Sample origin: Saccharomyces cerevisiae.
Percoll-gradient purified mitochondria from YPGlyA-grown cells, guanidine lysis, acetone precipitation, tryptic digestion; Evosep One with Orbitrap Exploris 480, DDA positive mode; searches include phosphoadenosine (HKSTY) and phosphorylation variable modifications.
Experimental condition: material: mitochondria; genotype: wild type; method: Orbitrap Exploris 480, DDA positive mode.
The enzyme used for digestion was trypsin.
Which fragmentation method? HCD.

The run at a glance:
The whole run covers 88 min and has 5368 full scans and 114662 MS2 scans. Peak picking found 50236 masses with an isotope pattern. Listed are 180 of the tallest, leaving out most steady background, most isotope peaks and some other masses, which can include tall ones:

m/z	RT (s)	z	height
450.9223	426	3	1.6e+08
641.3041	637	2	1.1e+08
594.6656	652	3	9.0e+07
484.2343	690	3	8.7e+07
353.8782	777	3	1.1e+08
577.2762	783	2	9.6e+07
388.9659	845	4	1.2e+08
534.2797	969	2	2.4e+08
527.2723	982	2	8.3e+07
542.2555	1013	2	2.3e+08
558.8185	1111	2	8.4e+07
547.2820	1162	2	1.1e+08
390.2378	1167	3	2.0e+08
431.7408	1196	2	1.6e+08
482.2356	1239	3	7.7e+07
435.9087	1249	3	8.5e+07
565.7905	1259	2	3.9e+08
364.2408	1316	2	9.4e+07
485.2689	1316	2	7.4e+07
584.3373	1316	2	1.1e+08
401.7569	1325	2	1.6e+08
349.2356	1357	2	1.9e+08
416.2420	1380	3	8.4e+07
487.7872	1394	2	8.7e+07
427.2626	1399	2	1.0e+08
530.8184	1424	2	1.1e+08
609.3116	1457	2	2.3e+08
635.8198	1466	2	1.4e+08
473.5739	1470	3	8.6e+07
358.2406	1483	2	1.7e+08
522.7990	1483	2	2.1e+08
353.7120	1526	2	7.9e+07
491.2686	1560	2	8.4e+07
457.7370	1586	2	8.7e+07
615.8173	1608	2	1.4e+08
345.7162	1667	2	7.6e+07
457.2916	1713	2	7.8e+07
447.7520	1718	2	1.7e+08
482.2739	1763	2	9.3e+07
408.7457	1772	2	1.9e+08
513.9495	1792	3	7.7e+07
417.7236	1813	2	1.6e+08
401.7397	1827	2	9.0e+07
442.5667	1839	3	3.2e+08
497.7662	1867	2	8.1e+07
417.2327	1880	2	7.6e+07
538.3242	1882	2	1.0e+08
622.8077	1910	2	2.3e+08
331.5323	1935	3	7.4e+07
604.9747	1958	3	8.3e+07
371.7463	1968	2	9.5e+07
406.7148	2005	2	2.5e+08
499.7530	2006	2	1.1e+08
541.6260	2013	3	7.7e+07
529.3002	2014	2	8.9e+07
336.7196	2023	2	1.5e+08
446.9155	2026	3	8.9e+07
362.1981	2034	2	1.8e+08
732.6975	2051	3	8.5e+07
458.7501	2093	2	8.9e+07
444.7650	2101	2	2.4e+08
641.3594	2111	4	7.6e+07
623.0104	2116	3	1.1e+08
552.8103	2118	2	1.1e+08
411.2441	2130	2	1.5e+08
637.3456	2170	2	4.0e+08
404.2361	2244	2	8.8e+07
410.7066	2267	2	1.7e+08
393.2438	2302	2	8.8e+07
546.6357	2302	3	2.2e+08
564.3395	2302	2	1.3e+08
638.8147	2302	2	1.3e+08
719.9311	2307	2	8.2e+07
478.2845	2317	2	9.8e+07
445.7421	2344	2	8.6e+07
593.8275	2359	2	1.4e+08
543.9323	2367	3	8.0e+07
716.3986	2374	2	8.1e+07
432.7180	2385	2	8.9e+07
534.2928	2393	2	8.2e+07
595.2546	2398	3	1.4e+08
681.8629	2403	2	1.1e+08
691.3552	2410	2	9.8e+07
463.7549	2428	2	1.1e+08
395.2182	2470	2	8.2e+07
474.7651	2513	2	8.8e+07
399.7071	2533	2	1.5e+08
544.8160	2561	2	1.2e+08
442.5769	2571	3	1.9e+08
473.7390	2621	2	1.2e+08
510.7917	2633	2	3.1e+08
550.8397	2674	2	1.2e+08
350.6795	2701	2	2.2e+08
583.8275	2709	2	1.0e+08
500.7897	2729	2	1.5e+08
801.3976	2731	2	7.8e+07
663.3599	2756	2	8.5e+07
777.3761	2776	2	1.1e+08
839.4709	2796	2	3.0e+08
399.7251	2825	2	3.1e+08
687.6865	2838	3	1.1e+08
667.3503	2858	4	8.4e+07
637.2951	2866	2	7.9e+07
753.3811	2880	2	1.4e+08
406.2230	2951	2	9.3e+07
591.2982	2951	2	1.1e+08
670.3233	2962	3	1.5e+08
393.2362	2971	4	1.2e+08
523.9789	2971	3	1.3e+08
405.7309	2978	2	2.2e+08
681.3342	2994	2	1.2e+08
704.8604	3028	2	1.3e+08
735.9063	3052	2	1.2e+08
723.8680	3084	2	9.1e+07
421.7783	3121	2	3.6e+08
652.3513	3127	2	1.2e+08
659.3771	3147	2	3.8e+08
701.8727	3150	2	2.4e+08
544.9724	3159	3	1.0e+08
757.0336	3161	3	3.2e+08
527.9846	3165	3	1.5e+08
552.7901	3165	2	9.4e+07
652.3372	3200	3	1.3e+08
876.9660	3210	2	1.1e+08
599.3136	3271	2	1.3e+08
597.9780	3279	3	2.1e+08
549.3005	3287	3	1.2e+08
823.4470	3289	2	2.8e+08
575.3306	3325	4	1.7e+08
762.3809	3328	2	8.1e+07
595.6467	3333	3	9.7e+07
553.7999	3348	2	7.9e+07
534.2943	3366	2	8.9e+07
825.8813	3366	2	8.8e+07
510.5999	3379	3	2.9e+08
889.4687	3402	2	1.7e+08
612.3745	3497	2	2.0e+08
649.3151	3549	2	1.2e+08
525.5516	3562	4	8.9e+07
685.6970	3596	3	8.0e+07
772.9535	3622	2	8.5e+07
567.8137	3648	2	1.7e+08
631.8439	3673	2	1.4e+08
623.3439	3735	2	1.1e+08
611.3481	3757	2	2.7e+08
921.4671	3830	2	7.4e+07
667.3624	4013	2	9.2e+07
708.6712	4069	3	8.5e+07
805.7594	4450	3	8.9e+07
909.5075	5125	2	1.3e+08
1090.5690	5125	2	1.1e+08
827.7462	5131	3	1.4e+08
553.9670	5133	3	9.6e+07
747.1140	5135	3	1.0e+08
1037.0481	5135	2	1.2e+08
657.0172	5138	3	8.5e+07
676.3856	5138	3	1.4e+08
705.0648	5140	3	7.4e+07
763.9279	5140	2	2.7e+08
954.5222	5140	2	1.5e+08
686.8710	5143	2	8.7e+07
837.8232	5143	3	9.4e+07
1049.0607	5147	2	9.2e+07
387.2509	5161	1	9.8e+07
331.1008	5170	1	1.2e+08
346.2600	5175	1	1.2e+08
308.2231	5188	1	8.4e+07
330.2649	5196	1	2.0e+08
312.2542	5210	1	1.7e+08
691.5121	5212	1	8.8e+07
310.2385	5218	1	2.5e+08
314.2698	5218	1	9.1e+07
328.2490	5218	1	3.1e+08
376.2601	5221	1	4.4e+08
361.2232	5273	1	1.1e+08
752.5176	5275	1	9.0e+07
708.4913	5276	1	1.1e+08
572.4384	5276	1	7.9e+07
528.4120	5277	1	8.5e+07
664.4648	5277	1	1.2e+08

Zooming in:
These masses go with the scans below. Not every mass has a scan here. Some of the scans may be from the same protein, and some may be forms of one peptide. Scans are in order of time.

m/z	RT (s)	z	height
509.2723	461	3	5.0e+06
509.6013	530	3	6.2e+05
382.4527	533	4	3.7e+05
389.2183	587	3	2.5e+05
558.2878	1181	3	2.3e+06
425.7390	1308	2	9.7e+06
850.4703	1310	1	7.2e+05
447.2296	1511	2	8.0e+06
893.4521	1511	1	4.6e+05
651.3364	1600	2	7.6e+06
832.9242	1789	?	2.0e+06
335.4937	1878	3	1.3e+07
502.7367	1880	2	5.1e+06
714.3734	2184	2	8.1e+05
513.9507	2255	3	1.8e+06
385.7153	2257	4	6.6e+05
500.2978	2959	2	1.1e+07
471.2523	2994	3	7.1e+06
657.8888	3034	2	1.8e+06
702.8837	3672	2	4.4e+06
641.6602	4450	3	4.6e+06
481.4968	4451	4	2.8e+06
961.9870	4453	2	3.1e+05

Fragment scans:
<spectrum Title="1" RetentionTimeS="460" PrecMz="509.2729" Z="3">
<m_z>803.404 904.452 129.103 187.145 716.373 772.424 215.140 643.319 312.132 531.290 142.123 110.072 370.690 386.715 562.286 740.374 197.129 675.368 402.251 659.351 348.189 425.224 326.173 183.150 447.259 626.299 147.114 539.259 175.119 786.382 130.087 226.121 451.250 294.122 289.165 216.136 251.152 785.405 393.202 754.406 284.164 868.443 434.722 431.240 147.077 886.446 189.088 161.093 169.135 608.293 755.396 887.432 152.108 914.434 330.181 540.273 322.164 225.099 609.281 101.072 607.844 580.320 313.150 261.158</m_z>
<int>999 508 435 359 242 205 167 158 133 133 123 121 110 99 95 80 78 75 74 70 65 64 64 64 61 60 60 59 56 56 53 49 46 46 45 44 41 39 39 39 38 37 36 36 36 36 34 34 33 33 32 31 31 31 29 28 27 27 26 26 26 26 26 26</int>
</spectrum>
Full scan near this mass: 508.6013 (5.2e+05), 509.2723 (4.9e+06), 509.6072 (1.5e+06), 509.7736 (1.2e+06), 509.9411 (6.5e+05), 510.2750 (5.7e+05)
Proposed peptide: SSHLNSKPLDVSNK
Confidence in the match: 99%
Next best: none
Source protein: Protein CBP3, mitochondrial (CBP3, P21560)
Labelled peaks: y1 (147.114), y2 (261.158), y3 (348.189), y4 (447.259), y5 (562.286), y6 (675.368), y7 (772.424), y7++ (386.715), y11++ (607.844), y12+++ (451.250), b3 (312.132), b5 (539.259), b6 (626.299), y1-H2O (129.103), y1-NH3 (130.087), y3-H2O (330.181), y7-H2O (754.406), y7-NH3 (755.396), b3-H2O (294.122), a2 (147.077), internal-PLD (326.173), imm. H (110.072)

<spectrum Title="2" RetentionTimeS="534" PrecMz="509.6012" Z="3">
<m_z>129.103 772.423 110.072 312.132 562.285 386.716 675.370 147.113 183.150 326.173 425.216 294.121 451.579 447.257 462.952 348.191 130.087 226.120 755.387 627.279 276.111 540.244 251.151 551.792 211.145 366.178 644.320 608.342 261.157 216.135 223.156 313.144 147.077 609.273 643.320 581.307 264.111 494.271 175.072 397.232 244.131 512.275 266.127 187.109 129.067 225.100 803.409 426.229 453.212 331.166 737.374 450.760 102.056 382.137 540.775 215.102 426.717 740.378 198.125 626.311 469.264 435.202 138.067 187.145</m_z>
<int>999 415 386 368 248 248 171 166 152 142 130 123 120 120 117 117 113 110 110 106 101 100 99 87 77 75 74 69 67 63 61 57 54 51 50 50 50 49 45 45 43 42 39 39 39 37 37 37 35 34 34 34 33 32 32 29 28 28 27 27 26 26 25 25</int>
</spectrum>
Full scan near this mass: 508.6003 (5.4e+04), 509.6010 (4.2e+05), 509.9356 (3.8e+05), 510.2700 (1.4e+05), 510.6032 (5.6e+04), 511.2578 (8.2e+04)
Against scan 1, this peptide measures about 0.98 Da heavier. Shared peaks include that scan's y1, y2, y3, y4, y5, y6, y7 and y7++. Shifted by that mass, divided by the ion's charge: that scan's b5 to 540.244, b6 to 627.279, y12+++ to 451.579.
Proposed peptide: SSHLN(deam)SKPLDVSNK
Confidence in the match: 99%
Next best: none
Source protein: Protein CBP3, mitochondrial (CBP3, P21560)
Labelled peaks: y1 (147.113), y2 (261.157), y3 (348.191), y4 (447.257), y5 (562.285), y6 (675.370), y7 (772.423), y7++ (386.716), y8++ (450.760), y10++ (551.792), y12+++ (451.579), b2 (175.072), b3 (312.132), b4 (425.216), b5 (540.244), b6 (627.279), b8++ (426.717), b10++ (540.775), y1-H2O (129.103), y1-NH3 (130.087), y2-NH3 (244.131), y3-NH3 (331.166), b3-H2O (294.121), b11-H2O++ (581.307), a2 (147.077), internal-PL-CO (183.150), internal-VS (187.109), internal-SK-H2O (198.125), internal-PL (211.145), internal-DV (215.102), internal-SK (216.135), internal-HL-CO (223.156), internal-SH (225.100), internal-HL (251.151), internal-PLD (326.173), internal-HLN(deam) (366.178), internal-SHLN(deam) (453.212), internal-PLDVS (512.275), imm. H (110.072)

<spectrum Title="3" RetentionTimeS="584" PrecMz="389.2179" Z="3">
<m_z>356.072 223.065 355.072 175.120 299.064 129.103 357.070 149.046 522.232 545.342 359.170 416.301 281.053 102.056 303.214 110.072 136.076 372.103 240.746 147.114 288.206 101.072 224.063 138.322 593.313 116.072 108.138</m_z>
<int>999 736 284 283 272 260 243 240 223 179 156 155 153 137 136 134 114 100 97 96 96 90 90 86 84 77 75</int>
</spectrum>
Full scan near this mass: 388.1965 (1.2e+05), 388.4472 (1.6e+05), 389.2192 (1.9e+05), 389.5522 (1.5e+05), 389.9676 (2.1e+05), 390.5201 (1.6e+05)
Proposed peptide: SRDYVELKR
Confidence in the match: 98%
Next best: none
Source protein: Prohibitin-2 (PHB2, P50085)
Labelled peaks: y1 (175.120), y2 (303.214), y3 (416.301), y4 (545.342), b3 (359.170), b4 (522.232), imm. E (102.056), imm. Y (136.076)

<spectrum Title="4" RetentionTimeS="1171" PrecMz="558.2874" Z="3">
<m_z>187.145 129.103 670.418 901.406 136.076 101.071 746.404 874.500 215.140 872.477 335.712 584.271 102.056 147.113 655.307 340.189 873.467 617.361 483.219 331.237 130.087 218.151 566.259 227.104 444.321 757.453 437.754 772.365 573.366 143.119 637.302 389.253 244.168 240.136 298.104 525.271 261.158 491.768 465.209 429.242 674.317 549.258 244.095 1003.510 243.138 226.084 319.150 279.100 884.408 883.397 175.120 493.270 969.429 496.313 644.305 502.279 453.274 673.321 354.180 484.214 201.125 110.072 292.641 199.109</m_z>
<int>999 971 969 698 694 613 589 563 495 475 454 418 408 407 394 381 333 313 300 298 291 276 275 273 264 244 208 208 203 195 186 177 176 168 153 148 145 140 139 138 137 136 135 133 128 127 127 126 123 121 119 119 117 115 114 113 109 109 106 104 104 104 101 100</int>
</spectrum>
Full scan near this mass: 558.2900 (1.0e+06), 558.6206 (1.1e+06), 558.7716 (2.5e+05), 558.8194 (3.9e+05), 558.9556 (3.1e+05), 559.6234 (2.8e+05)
Proposed peptide: Q(deam)NKETAQDSPELLAK
Confidence in the match: 70%
Next best: QN(deam)KETAQDSPELLAK (20%)
Source protein: Protein CBP3, mitochondrial (CBP3, P21560)
Labelled peaks for the first candidate: y1 (147.113), y2 (218.151), y3 (331.237), y4 (444.321), y5 (573.366), y6 (670.418), y6++ (335.712), y7 (757.453), y8 (872.477), b2 (244.095), b6 (673.321), y1-H2O (129.103), y1-NH3 (130.087), y2-NH3 (201.125), y9-H2O++ (491.768), b2-H2O (226.084), b3-H2O (354.180), b4-H2O (483.219), b5-H2O (584.271), b5-H2O++ (292.641), b6-H2O (655.307), a1 (102.056), internal-PEL (340.189), internal-PELL (453.274), imm. Q (101.071)

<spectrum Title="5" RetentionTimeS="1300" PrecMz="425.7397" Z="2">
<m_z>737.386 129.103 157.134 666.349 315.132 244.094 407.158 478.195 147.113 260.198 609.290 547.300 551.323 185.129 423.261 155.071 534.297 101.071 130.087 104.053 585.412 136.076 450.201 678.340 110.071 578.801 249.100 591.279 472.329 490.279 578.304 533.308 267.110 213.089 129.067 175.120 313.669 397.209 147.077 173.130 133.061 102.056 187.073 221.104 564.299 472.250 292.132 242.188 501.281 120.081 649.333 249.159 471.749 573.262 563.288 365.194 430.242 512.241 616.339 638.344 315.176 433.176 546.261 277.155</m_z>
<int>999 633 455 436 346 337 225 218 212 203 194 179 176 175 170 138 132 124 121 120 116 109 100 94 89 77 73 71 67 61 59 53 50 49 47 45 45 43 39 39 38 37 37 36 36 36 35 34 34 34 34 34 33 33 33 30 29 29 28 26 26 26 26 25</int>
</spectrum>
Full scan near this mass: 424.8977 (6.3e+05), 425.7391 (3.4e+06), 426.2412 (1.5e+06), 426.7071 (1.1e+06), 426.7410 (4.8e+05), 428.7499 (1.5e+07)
Proposed peptide: IADQYLK
Confidence in the match: 99%
Next best: none
Source protein: Protein CBP3, mitochondrial (CBP3, P21560)
Labelled peaks: y1 (147.113), y2 (260.198), y3 (423.261), y4 (551.323), y5 (666.349), y6 (737.386), b2 (185.129), b5 (591.279), y1-H2O (129.103), y1-NH3 (130.087), y2-H2O (242.188), y4-H2O (533.308), y4-NH3 (534.297), a2 (157.134), a5 (563.288), internal-AD (187.073), internal-DQ (244.094), internal-YL-CO (249.159), internal-YL (277.155), internal-QY (292.132), internal-ADQ (315.132), internal-DQY (407.158), internal-ADQY (478.195), imm. Q (101.071), imm. Y (136.076)

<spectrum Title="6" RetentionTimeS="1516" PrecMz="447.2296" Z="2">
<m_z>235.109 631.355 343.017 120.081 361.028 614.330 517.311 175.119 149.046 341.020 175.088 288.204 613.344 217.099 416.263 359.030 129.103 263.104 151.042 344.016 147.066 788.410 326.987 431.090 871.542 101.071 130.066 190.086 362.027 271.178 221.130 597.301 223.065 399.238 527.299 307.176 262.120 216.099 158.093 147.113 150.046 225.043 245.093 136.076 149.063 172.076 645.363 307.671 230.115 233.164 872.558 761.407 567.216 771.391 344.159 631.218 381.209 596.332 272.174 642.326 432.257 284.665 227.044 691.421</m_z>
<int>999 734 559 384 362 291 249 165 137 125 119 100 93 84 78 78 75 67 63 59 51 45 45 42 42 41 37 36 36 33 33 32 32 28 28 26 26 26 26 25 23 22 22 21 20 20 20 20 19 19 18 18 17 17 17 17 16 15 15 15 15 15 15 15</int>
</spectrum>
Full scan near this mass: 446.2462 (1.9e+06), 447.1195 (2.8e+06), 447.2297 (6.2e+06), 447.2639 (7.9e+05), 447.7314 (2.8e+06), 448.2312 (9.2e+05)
Proposed peptide: DFNTQLR
Confidence in the match: 99%
Next best: none
Source protein: Protein CBP3, mitochondrial (CBP3, P21560)
Labelled peaks: y1 (175.119), y2 (288.204), y3 (416.263), y4 (517.311), y5 (631.355), b2 (263.104), y1-NH3 (158.093), y2-NH3 (271.178), y3-NH3 (399.238), y5-H2O (613.344), y5-NH3 (614.330), y5-H2O++ (307.176), y5-NH3++ (307.671), b2-H2O (245.093), a2 (235.109), internal-NT (216.099), internal-TQ (230.115), internal-FN (262.120), internal-NTQ (344.159), imm. Q (101.071), imm. F (120.081)

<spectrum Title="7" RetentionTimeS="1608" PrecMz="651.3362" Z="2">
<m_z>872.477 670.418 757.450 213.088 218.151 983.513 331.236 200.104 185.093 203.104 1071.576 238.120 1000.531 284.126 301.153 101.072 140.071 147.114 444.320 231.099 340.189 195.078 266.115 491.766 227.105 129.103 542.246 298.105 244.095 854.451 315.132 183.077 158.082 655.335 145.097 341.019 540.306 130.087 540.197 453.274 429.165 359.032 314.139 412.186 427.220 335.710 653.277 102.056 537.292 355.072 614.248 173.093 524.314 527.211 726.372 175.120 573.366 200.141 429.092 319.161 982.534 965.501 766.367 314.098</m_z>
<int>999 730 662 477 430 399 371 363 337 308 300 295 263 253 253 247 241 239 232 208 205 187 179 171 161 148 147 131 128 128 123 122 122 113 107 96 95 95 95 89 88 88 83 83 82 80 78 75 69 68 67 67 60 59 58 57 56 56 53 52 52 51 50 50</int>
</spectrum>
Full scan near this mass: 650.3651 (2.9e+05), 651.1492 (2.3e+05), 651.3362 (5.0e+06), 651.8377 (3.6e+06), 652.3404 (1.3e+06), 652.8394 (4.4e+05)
Proposed peptide: ETAQDSPELLAK
Confidence in the match: 99%
Next best: none
Source protein: Protein CBP3, mitochondrial (CBP3, P21560)
Labelled peaks: y1 (147.114), y2 (218.151), y3 (331.236), y4 (444.320), y5 (573.366), y6 (670.418), y6++ (335.710), y7 (757.450), y8 (872.477), y9 (1000.531), y10 (1071.576), b2 (231.099), y1-H2O (129.103), y1-NH3 (130.087), y2-H2O (200.141), y9-H2O (982.534), y9-NH3 (983.513), y9-H2O++ (491.766), b2-H2O (213.088), b3-H2O (284.126), b4-H2O (412.186), b5-H2O (527.211), b6-H2O (614.248), a1 (102.056), a2 (203.104), internal-TA-CO (145.097), internal-TA (173.093), internal-SP (185.093), internal-AQ (200.104), internal-PE (227.105), internal-QD (244.095), internal-TAQ (301.153), internal-SPE (314.139), internal-AQD (315.132), internal-PEL (340.189), internal-SPEL (427.220), internal-DSPE (429.165), internal-PELL (453.274), internal-PELLA (524.314), imm. Q (101.072)

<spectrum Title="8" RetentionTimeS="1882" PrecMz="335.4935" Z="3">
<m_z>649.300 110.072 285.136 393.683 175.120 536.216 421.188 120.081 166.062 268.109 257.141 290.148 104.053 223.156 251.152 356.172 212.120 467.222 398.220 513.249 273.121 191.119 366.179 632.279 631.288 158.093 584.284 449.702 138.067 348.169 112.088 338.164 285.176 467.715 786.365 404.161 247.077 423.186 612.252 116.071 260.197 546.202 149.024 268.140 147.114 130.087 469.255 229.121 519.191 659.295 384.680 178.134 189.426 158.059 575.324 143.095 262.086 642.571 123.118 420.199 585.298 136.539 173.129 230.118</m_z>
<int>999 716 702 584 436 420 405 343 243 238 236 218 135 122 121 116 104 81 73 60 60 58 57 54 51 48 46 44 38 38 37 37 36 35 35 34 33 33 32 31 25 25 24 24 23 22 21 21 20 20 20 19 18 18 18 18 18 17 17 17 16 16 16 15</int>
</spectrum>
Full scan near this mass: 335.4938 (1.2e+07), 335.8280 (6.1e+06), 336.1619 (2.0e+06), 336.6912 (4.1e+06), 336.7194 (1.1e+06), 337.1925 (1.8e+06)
Proposed peptide: AFHLDMDR
Confidence in the match: 99%
Next best: none
Source protein: Protein CBP3, mitochondrial (CBP3, P21560)
Labelled peaks: y1 (175.120), y2 (290.148), y3 (421.188), y4 (536.216), y5 (649.300), y6 (786.365), y6++ (393.683), y7++ (467.222), b3 (356.172), b4 (469.255), b5 (584.284), y1-NH3 (158.093), y2-NH3 (273.121), y3-NH3 (404.161), y4-NH3 (519.191), y5-H2O (631.288), y5-NH3 (632.279), y6-H2O++ (384.680), b3-H2O (338.164), a2 (191.119), internal-HL-CO (223.156), internal-LD (229.121), internal-DM (247.077), internal-HL (251.152), internal-FH-CO (257.141), internal-FH (285.136), internal-HLD (366.179), internal-FHL (398.220), internal-FHLD (513.249), imm. M (104.053), imm. H (110.072), imm. R-NH3 (112.088), imm. F (120.081)

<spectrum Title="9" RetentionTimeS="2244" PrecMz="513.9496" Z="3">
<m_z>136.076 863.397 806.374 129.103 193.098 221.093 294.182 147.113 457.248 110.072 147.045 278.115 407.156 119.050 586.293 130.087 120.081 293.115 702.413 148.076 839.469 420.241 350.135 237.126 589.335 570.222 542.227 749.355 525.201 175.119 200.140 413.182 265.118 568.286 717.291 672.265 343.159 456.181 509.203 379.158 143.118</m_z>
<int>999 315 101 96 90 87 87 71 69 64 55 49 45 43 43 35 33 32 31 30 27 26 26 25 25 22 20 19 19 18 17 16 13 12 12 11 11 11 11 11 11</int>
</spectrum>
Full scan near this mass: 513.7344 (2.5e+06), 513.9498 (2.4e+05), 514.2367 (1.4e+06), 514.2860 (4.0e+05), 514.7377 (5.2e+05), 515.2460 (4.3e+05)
Proposed peptide: KNIDMVHLESVVR
Confidence in the match: 90%
Next best: none
Source protein: Protein CBP3, mitochondrial (CBP3, P21560)
Labelled peaks: y1 (175.119), y5 (589.335), y6 (702.413), y7 (839.469), y7++ (420.241), imm. H (110.072)
Looks chimeric with: YGGYEYFK, 2+, precursor 513.73. Ions: y1 (147.113), b2 (221.093), b3 (278.115), y2 (294.182), y3 (457.248), b5 (570.222), y5 (749.355), y6 (806.374), y7 (863.397)

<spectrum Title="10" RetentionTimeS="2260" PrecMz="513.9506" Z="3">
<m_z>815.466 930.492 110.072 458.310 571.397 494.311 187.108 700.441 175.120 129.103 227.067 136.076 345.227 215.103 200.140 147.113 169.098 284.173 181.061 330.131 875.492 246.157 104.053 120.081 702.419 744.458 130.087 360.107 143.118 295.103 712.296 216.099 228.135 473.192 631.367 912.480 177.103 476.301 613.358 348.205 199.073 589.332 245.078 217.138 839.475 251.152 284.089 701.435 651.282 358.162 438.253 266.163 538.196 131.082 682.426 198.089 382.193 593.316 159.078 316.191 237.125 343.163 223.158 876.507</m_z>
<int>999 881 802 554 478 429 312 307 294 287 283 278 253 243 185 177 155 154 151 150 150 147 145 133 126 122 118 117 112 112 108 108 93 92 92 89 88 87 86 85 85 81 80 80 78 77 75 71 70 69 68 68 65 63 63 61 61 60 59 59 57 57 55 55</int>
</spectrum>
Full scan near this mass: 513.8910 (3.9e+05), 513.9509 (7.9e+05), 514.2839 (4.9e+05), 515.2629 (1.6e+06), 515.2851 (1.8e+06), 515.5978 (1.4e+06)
The same precursor as scan 9 and at about the same time. The peaks in common include that scan's y1, y5, y6 and y7.
Proposed peptide: KNIDMVHLESVVR
Confidence in the match: 90%
Next best: none
Source protein: Protein CBP3, mitochondrial (CBP3, P21560)
Labelled peaks: y1 (175.120), y5 (589.332), y6 (702.419), y7 (839.475), imm. M (104.053), imm. H (110.072)

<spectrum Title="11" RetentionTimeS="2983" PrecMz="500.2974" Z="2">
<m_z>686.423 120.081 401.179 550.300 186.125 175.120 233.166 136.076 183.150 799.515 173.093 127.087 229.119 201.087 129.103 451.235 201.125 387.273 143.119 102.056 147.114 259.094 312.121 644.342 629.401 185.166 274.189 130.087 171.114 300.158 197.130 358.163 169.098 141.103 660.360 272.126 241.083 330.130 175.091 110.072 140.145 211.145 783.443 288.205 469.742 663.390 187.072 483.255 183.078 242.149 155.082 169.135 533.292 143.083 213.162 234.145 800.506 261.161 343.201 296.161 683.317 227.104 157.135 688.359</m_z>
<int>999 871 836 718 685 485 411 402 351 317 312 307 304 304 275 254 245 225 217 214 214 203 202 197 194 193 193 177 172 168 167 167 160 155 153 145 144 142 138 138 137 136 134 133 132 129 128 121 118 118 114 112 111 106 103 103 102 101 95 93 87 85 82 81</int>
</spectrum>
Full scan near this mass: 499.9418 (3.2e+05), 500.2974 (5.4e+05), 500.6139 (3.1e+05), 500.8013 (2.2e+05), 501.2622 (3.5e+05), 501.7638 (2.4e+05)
Proposed peptide: EALGELVIR
Confidence in the match: 99%
Next best: none
Source protein: Protein CBP3, mitochondrial (CBP3, P21560)
Labelled peaks: y1 (175.120), y2 (288.205), y3 (387.273), y5 (629.401), y6 (686.423), y7 (799.515), b2 (201.087), b2-H2O (183.078), b3-H2O (296.161), a1 (102.056), a2 (173.093), internal-ALG (242.149), internal-LGE (300.158)

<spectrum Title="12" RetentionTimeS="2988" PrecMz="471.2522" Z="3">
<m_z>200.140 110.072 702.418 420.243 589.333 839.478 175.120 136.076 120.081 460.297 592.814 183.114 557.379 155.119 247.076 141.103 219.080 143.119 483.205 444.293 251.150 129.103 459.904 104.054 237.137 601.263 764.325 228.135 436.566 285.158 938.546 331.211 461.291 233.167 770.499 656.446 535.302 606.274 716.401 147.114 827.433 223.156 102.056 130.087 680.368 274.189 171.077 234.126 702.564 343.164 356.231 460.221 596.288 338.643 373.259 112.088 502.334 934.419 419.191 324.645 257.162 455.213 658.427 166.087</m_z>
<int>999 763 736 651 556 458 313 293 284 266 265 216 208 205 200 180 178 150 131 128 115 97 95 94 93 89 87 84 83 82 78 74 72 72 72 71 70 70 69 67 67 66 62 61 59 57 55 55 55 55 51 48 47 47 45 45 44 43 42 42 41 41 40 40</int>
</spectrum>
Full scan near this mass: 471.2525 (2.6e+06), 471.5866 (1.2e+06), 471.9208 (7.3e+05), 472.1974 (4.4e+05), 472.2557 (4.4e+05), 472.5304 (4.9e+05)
Relative to scan 9, this peptide measures about 128.09 Da lighter. Shared peaks include that scan's y1, y5, y6, y7 and y7++.
Proposed peptide: NIDMVHLESVVR
Confidence in the match: 99%
Next best: none
Source protein: Protein CBP3, mitochondrial (CBP3, P21560)
Labelled peaks: y1 (175.120), y2 (274.189), y3 (373.259), y5 (589.333), y6 (702.418), y7 (839.478), y7++ (420.243), y8 (938.546), y9++ (535.302), y10++ (592.814), b2 (228.135), b3 (343.164), y2-NH3 (257.162), y3-NH3 (356.231), a2 (200.140), internal-DM-CO (219.080), internal-HL-CO (223.156), internal-VH (237.137), internal-DM (247.076), internal-HL (251.150), internal-DMVH (483.205), imm. E (102.056), imm. M (104.054), imm. H (110.072), imm. R-NH3 (112.088)

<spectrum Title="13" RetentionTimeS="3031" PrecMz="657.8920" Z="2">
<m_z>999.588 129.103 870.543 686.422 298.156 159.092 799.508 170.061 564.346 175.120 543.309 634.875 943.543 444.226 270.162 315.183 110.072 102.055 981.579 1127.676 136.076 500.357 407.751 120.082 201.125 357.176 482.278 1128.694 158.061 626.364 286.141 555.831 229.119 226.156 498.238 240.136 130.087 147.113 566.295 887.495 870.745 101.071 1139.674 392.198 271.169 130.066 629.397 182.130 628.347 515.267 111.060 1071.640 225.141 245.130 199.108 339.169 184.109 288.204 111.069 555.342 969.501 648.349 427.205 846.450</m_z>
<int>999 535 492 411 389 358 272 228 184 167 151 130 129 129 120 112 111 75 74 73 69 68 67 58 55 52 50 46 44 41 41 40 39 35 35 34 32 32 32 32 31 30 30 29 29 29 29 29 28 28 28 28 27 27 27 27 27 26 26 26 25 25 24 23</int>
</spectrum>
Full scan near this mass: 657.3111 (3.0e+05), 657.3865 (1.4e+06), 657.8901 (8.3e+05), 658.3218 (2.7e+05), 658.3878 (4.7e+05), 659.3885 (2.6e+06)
Proposed peptide: WKEALGELVIR at M+1
Confidence in the match: 90%
Next best: none
Source protein: Protein CBP3, mitochondrial (CBP3, P21560)
Labelled peaks: y1 (175.120), y2 (288.204), y4 (500.357), y5 (629.397), y6 (686.422), y7 (799.508), y8 (870.543), y9 (999.588), y10 (1127.676), y10++ (564.346), b2 (315.183), b3 (444.226), b4 (515.267), b5 (628.347), y9-H2O (981.579), y10-H2O++ (555.342), y10-NH3++ (555.831), b2-NH3 (298.156), b4-NH3 (498.238), imm. E (102.055), imm. W (159.092)

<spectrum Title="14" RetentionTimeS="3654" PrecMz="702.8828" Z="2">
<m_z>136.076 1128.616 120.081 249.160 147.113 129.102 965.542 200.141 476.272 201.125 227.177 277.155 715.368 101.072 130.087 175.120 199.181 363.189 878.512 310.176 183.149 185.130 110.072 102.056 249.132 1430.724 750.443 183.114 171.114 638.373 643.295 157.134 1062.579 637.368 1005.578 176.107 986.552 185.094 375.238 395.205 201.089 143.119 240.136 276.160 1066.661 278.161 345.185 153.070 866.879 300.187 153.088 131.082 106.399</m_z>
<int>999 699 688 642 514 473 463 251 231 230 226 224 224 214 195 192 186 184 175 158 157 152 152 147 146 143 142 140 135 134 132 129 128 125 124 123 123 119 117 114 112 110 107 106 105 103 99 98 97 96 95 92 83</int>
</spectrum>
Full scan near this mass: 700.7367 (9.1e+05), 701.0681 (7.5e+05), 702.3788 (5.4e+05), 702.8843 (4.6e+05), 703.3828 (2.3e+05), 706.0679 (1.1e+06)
Proposed peptide: YIYSQLYVLSR
Confidence in the match: 99%
Next best: none
Source protein: Protein CBP3, mitochondrial (CBP3, P21560)
Labelled peaks: y1 (175.120), y3 (375.238), y5 (637.368), y6 (750.443), y7 (878.512), y8 (965.542), y9 (1128.616), b2 (277.155), y5-H2O++ (310.176), a2 (249.160), imm. Q (101.072), imm. Y (136.076)

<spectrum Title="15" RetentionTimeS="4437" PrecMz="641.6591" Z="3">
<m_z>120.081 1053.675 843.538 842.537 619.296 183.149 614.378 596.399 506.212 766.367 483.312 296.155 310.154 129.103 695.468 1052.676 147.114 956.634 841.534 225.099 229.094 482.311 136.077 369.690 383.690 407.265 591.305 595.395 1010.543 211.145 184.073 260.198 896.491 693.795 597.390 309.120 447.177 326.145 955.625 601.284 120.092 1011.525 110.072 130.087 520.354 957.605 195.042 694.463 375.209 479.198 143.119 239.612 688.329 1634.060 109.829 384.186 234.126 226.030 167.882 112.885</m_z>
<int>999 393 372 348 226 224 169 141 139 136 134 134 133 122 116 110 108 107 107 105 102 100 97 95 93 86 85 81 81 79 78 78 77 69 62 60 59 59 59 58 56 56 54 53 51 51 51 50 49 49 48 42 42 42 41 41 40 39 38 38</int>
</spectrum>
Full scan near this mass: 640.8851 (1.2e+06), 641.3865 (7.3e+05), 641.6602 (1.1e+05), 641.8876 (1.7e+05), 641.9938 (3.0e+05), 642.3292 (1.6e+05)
Proposed peptide: SHSHGLFFNDFNLFLK
Confidence in the match: 99%
Next best: none
Source protein: Mitochondrial peculiar membrane protein 1 (MPM1, P40364)
Labelled peaks: y1 (147.114), y2 (260.198), y3 (407.265), y4 (520.354), y7 (896.491), y8 (1010.543), b2 (225.099), b5 (506.212), b6 (619.296), b6++ (310.154), b7 (766.367), b7++ (383.690), y1-H2O (129.103), y1-NH3 (130.087), b6-H2O (601.284), b12-NH3++ (693.795), a6 (591.305), imm. H (110.072), imm. F (120.081)

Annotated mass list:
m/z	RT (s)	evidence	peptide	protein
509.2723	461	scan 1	SSHLNSKPLDVSNK	CBP3
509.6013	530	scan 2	SSHLN(deam)SKPLDVSNK	CBP3
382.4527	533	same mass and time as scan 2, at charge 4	SSHLN(deam)SKPLDVSNK	CBP3
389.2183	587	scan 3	SRDYVELKR	PHB2
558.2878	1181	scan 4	Q(deam)NKETAQDSPELLAK (uncertain)	CBP3
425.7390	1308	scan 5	IADQYLK	CBP3
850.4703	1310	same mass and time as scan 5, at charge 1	IADQYLK	CBP3
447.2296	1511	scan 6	DFNTQLR	CBP3
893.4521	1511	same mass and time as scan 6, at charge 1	DFNTQLR	CBP3
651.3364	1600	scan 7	ETAQDSPELLAK	CBP3
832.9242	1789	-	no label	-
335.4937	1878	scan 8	AFHLDMDR	CBP3
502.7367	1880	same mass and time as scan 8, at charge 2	AFHLDMDR	CBP3
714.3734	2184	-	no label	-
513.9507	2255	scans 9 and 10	KNIDMVHLESVVR	CBP3
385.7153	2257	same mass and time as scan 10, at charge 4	KNIDMVHLESVVR	CBP3
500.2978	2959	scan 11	EALGELVIR	CBP3
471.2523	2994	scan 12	NIDMVHLESVVR	CBP3
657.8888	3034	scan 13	WKEALGELVIR at M+1	CBP3
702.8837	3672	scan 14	YIYSQLYVLSR	CBP3
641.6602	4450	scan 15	SHSHGLFFNDFNLFLK	MPM1
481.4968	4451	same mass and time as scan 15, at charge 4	SHSHGLFFNDFNLFLK	MPM1
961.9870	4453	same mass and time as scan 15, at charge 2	SHSHGLFFNDFNLFLK	MPM1

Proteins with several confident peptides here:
- Scans 1, 2, 4, 5, 6, 7, 8, 9, 10, 11, 12, 13 and 14: 11 peptides of Protein CBP3, mitochondrial (CBP3, P21560). These scans cover residues 36-64, 91-109, 209-222 and 252-275 of its 335 residues.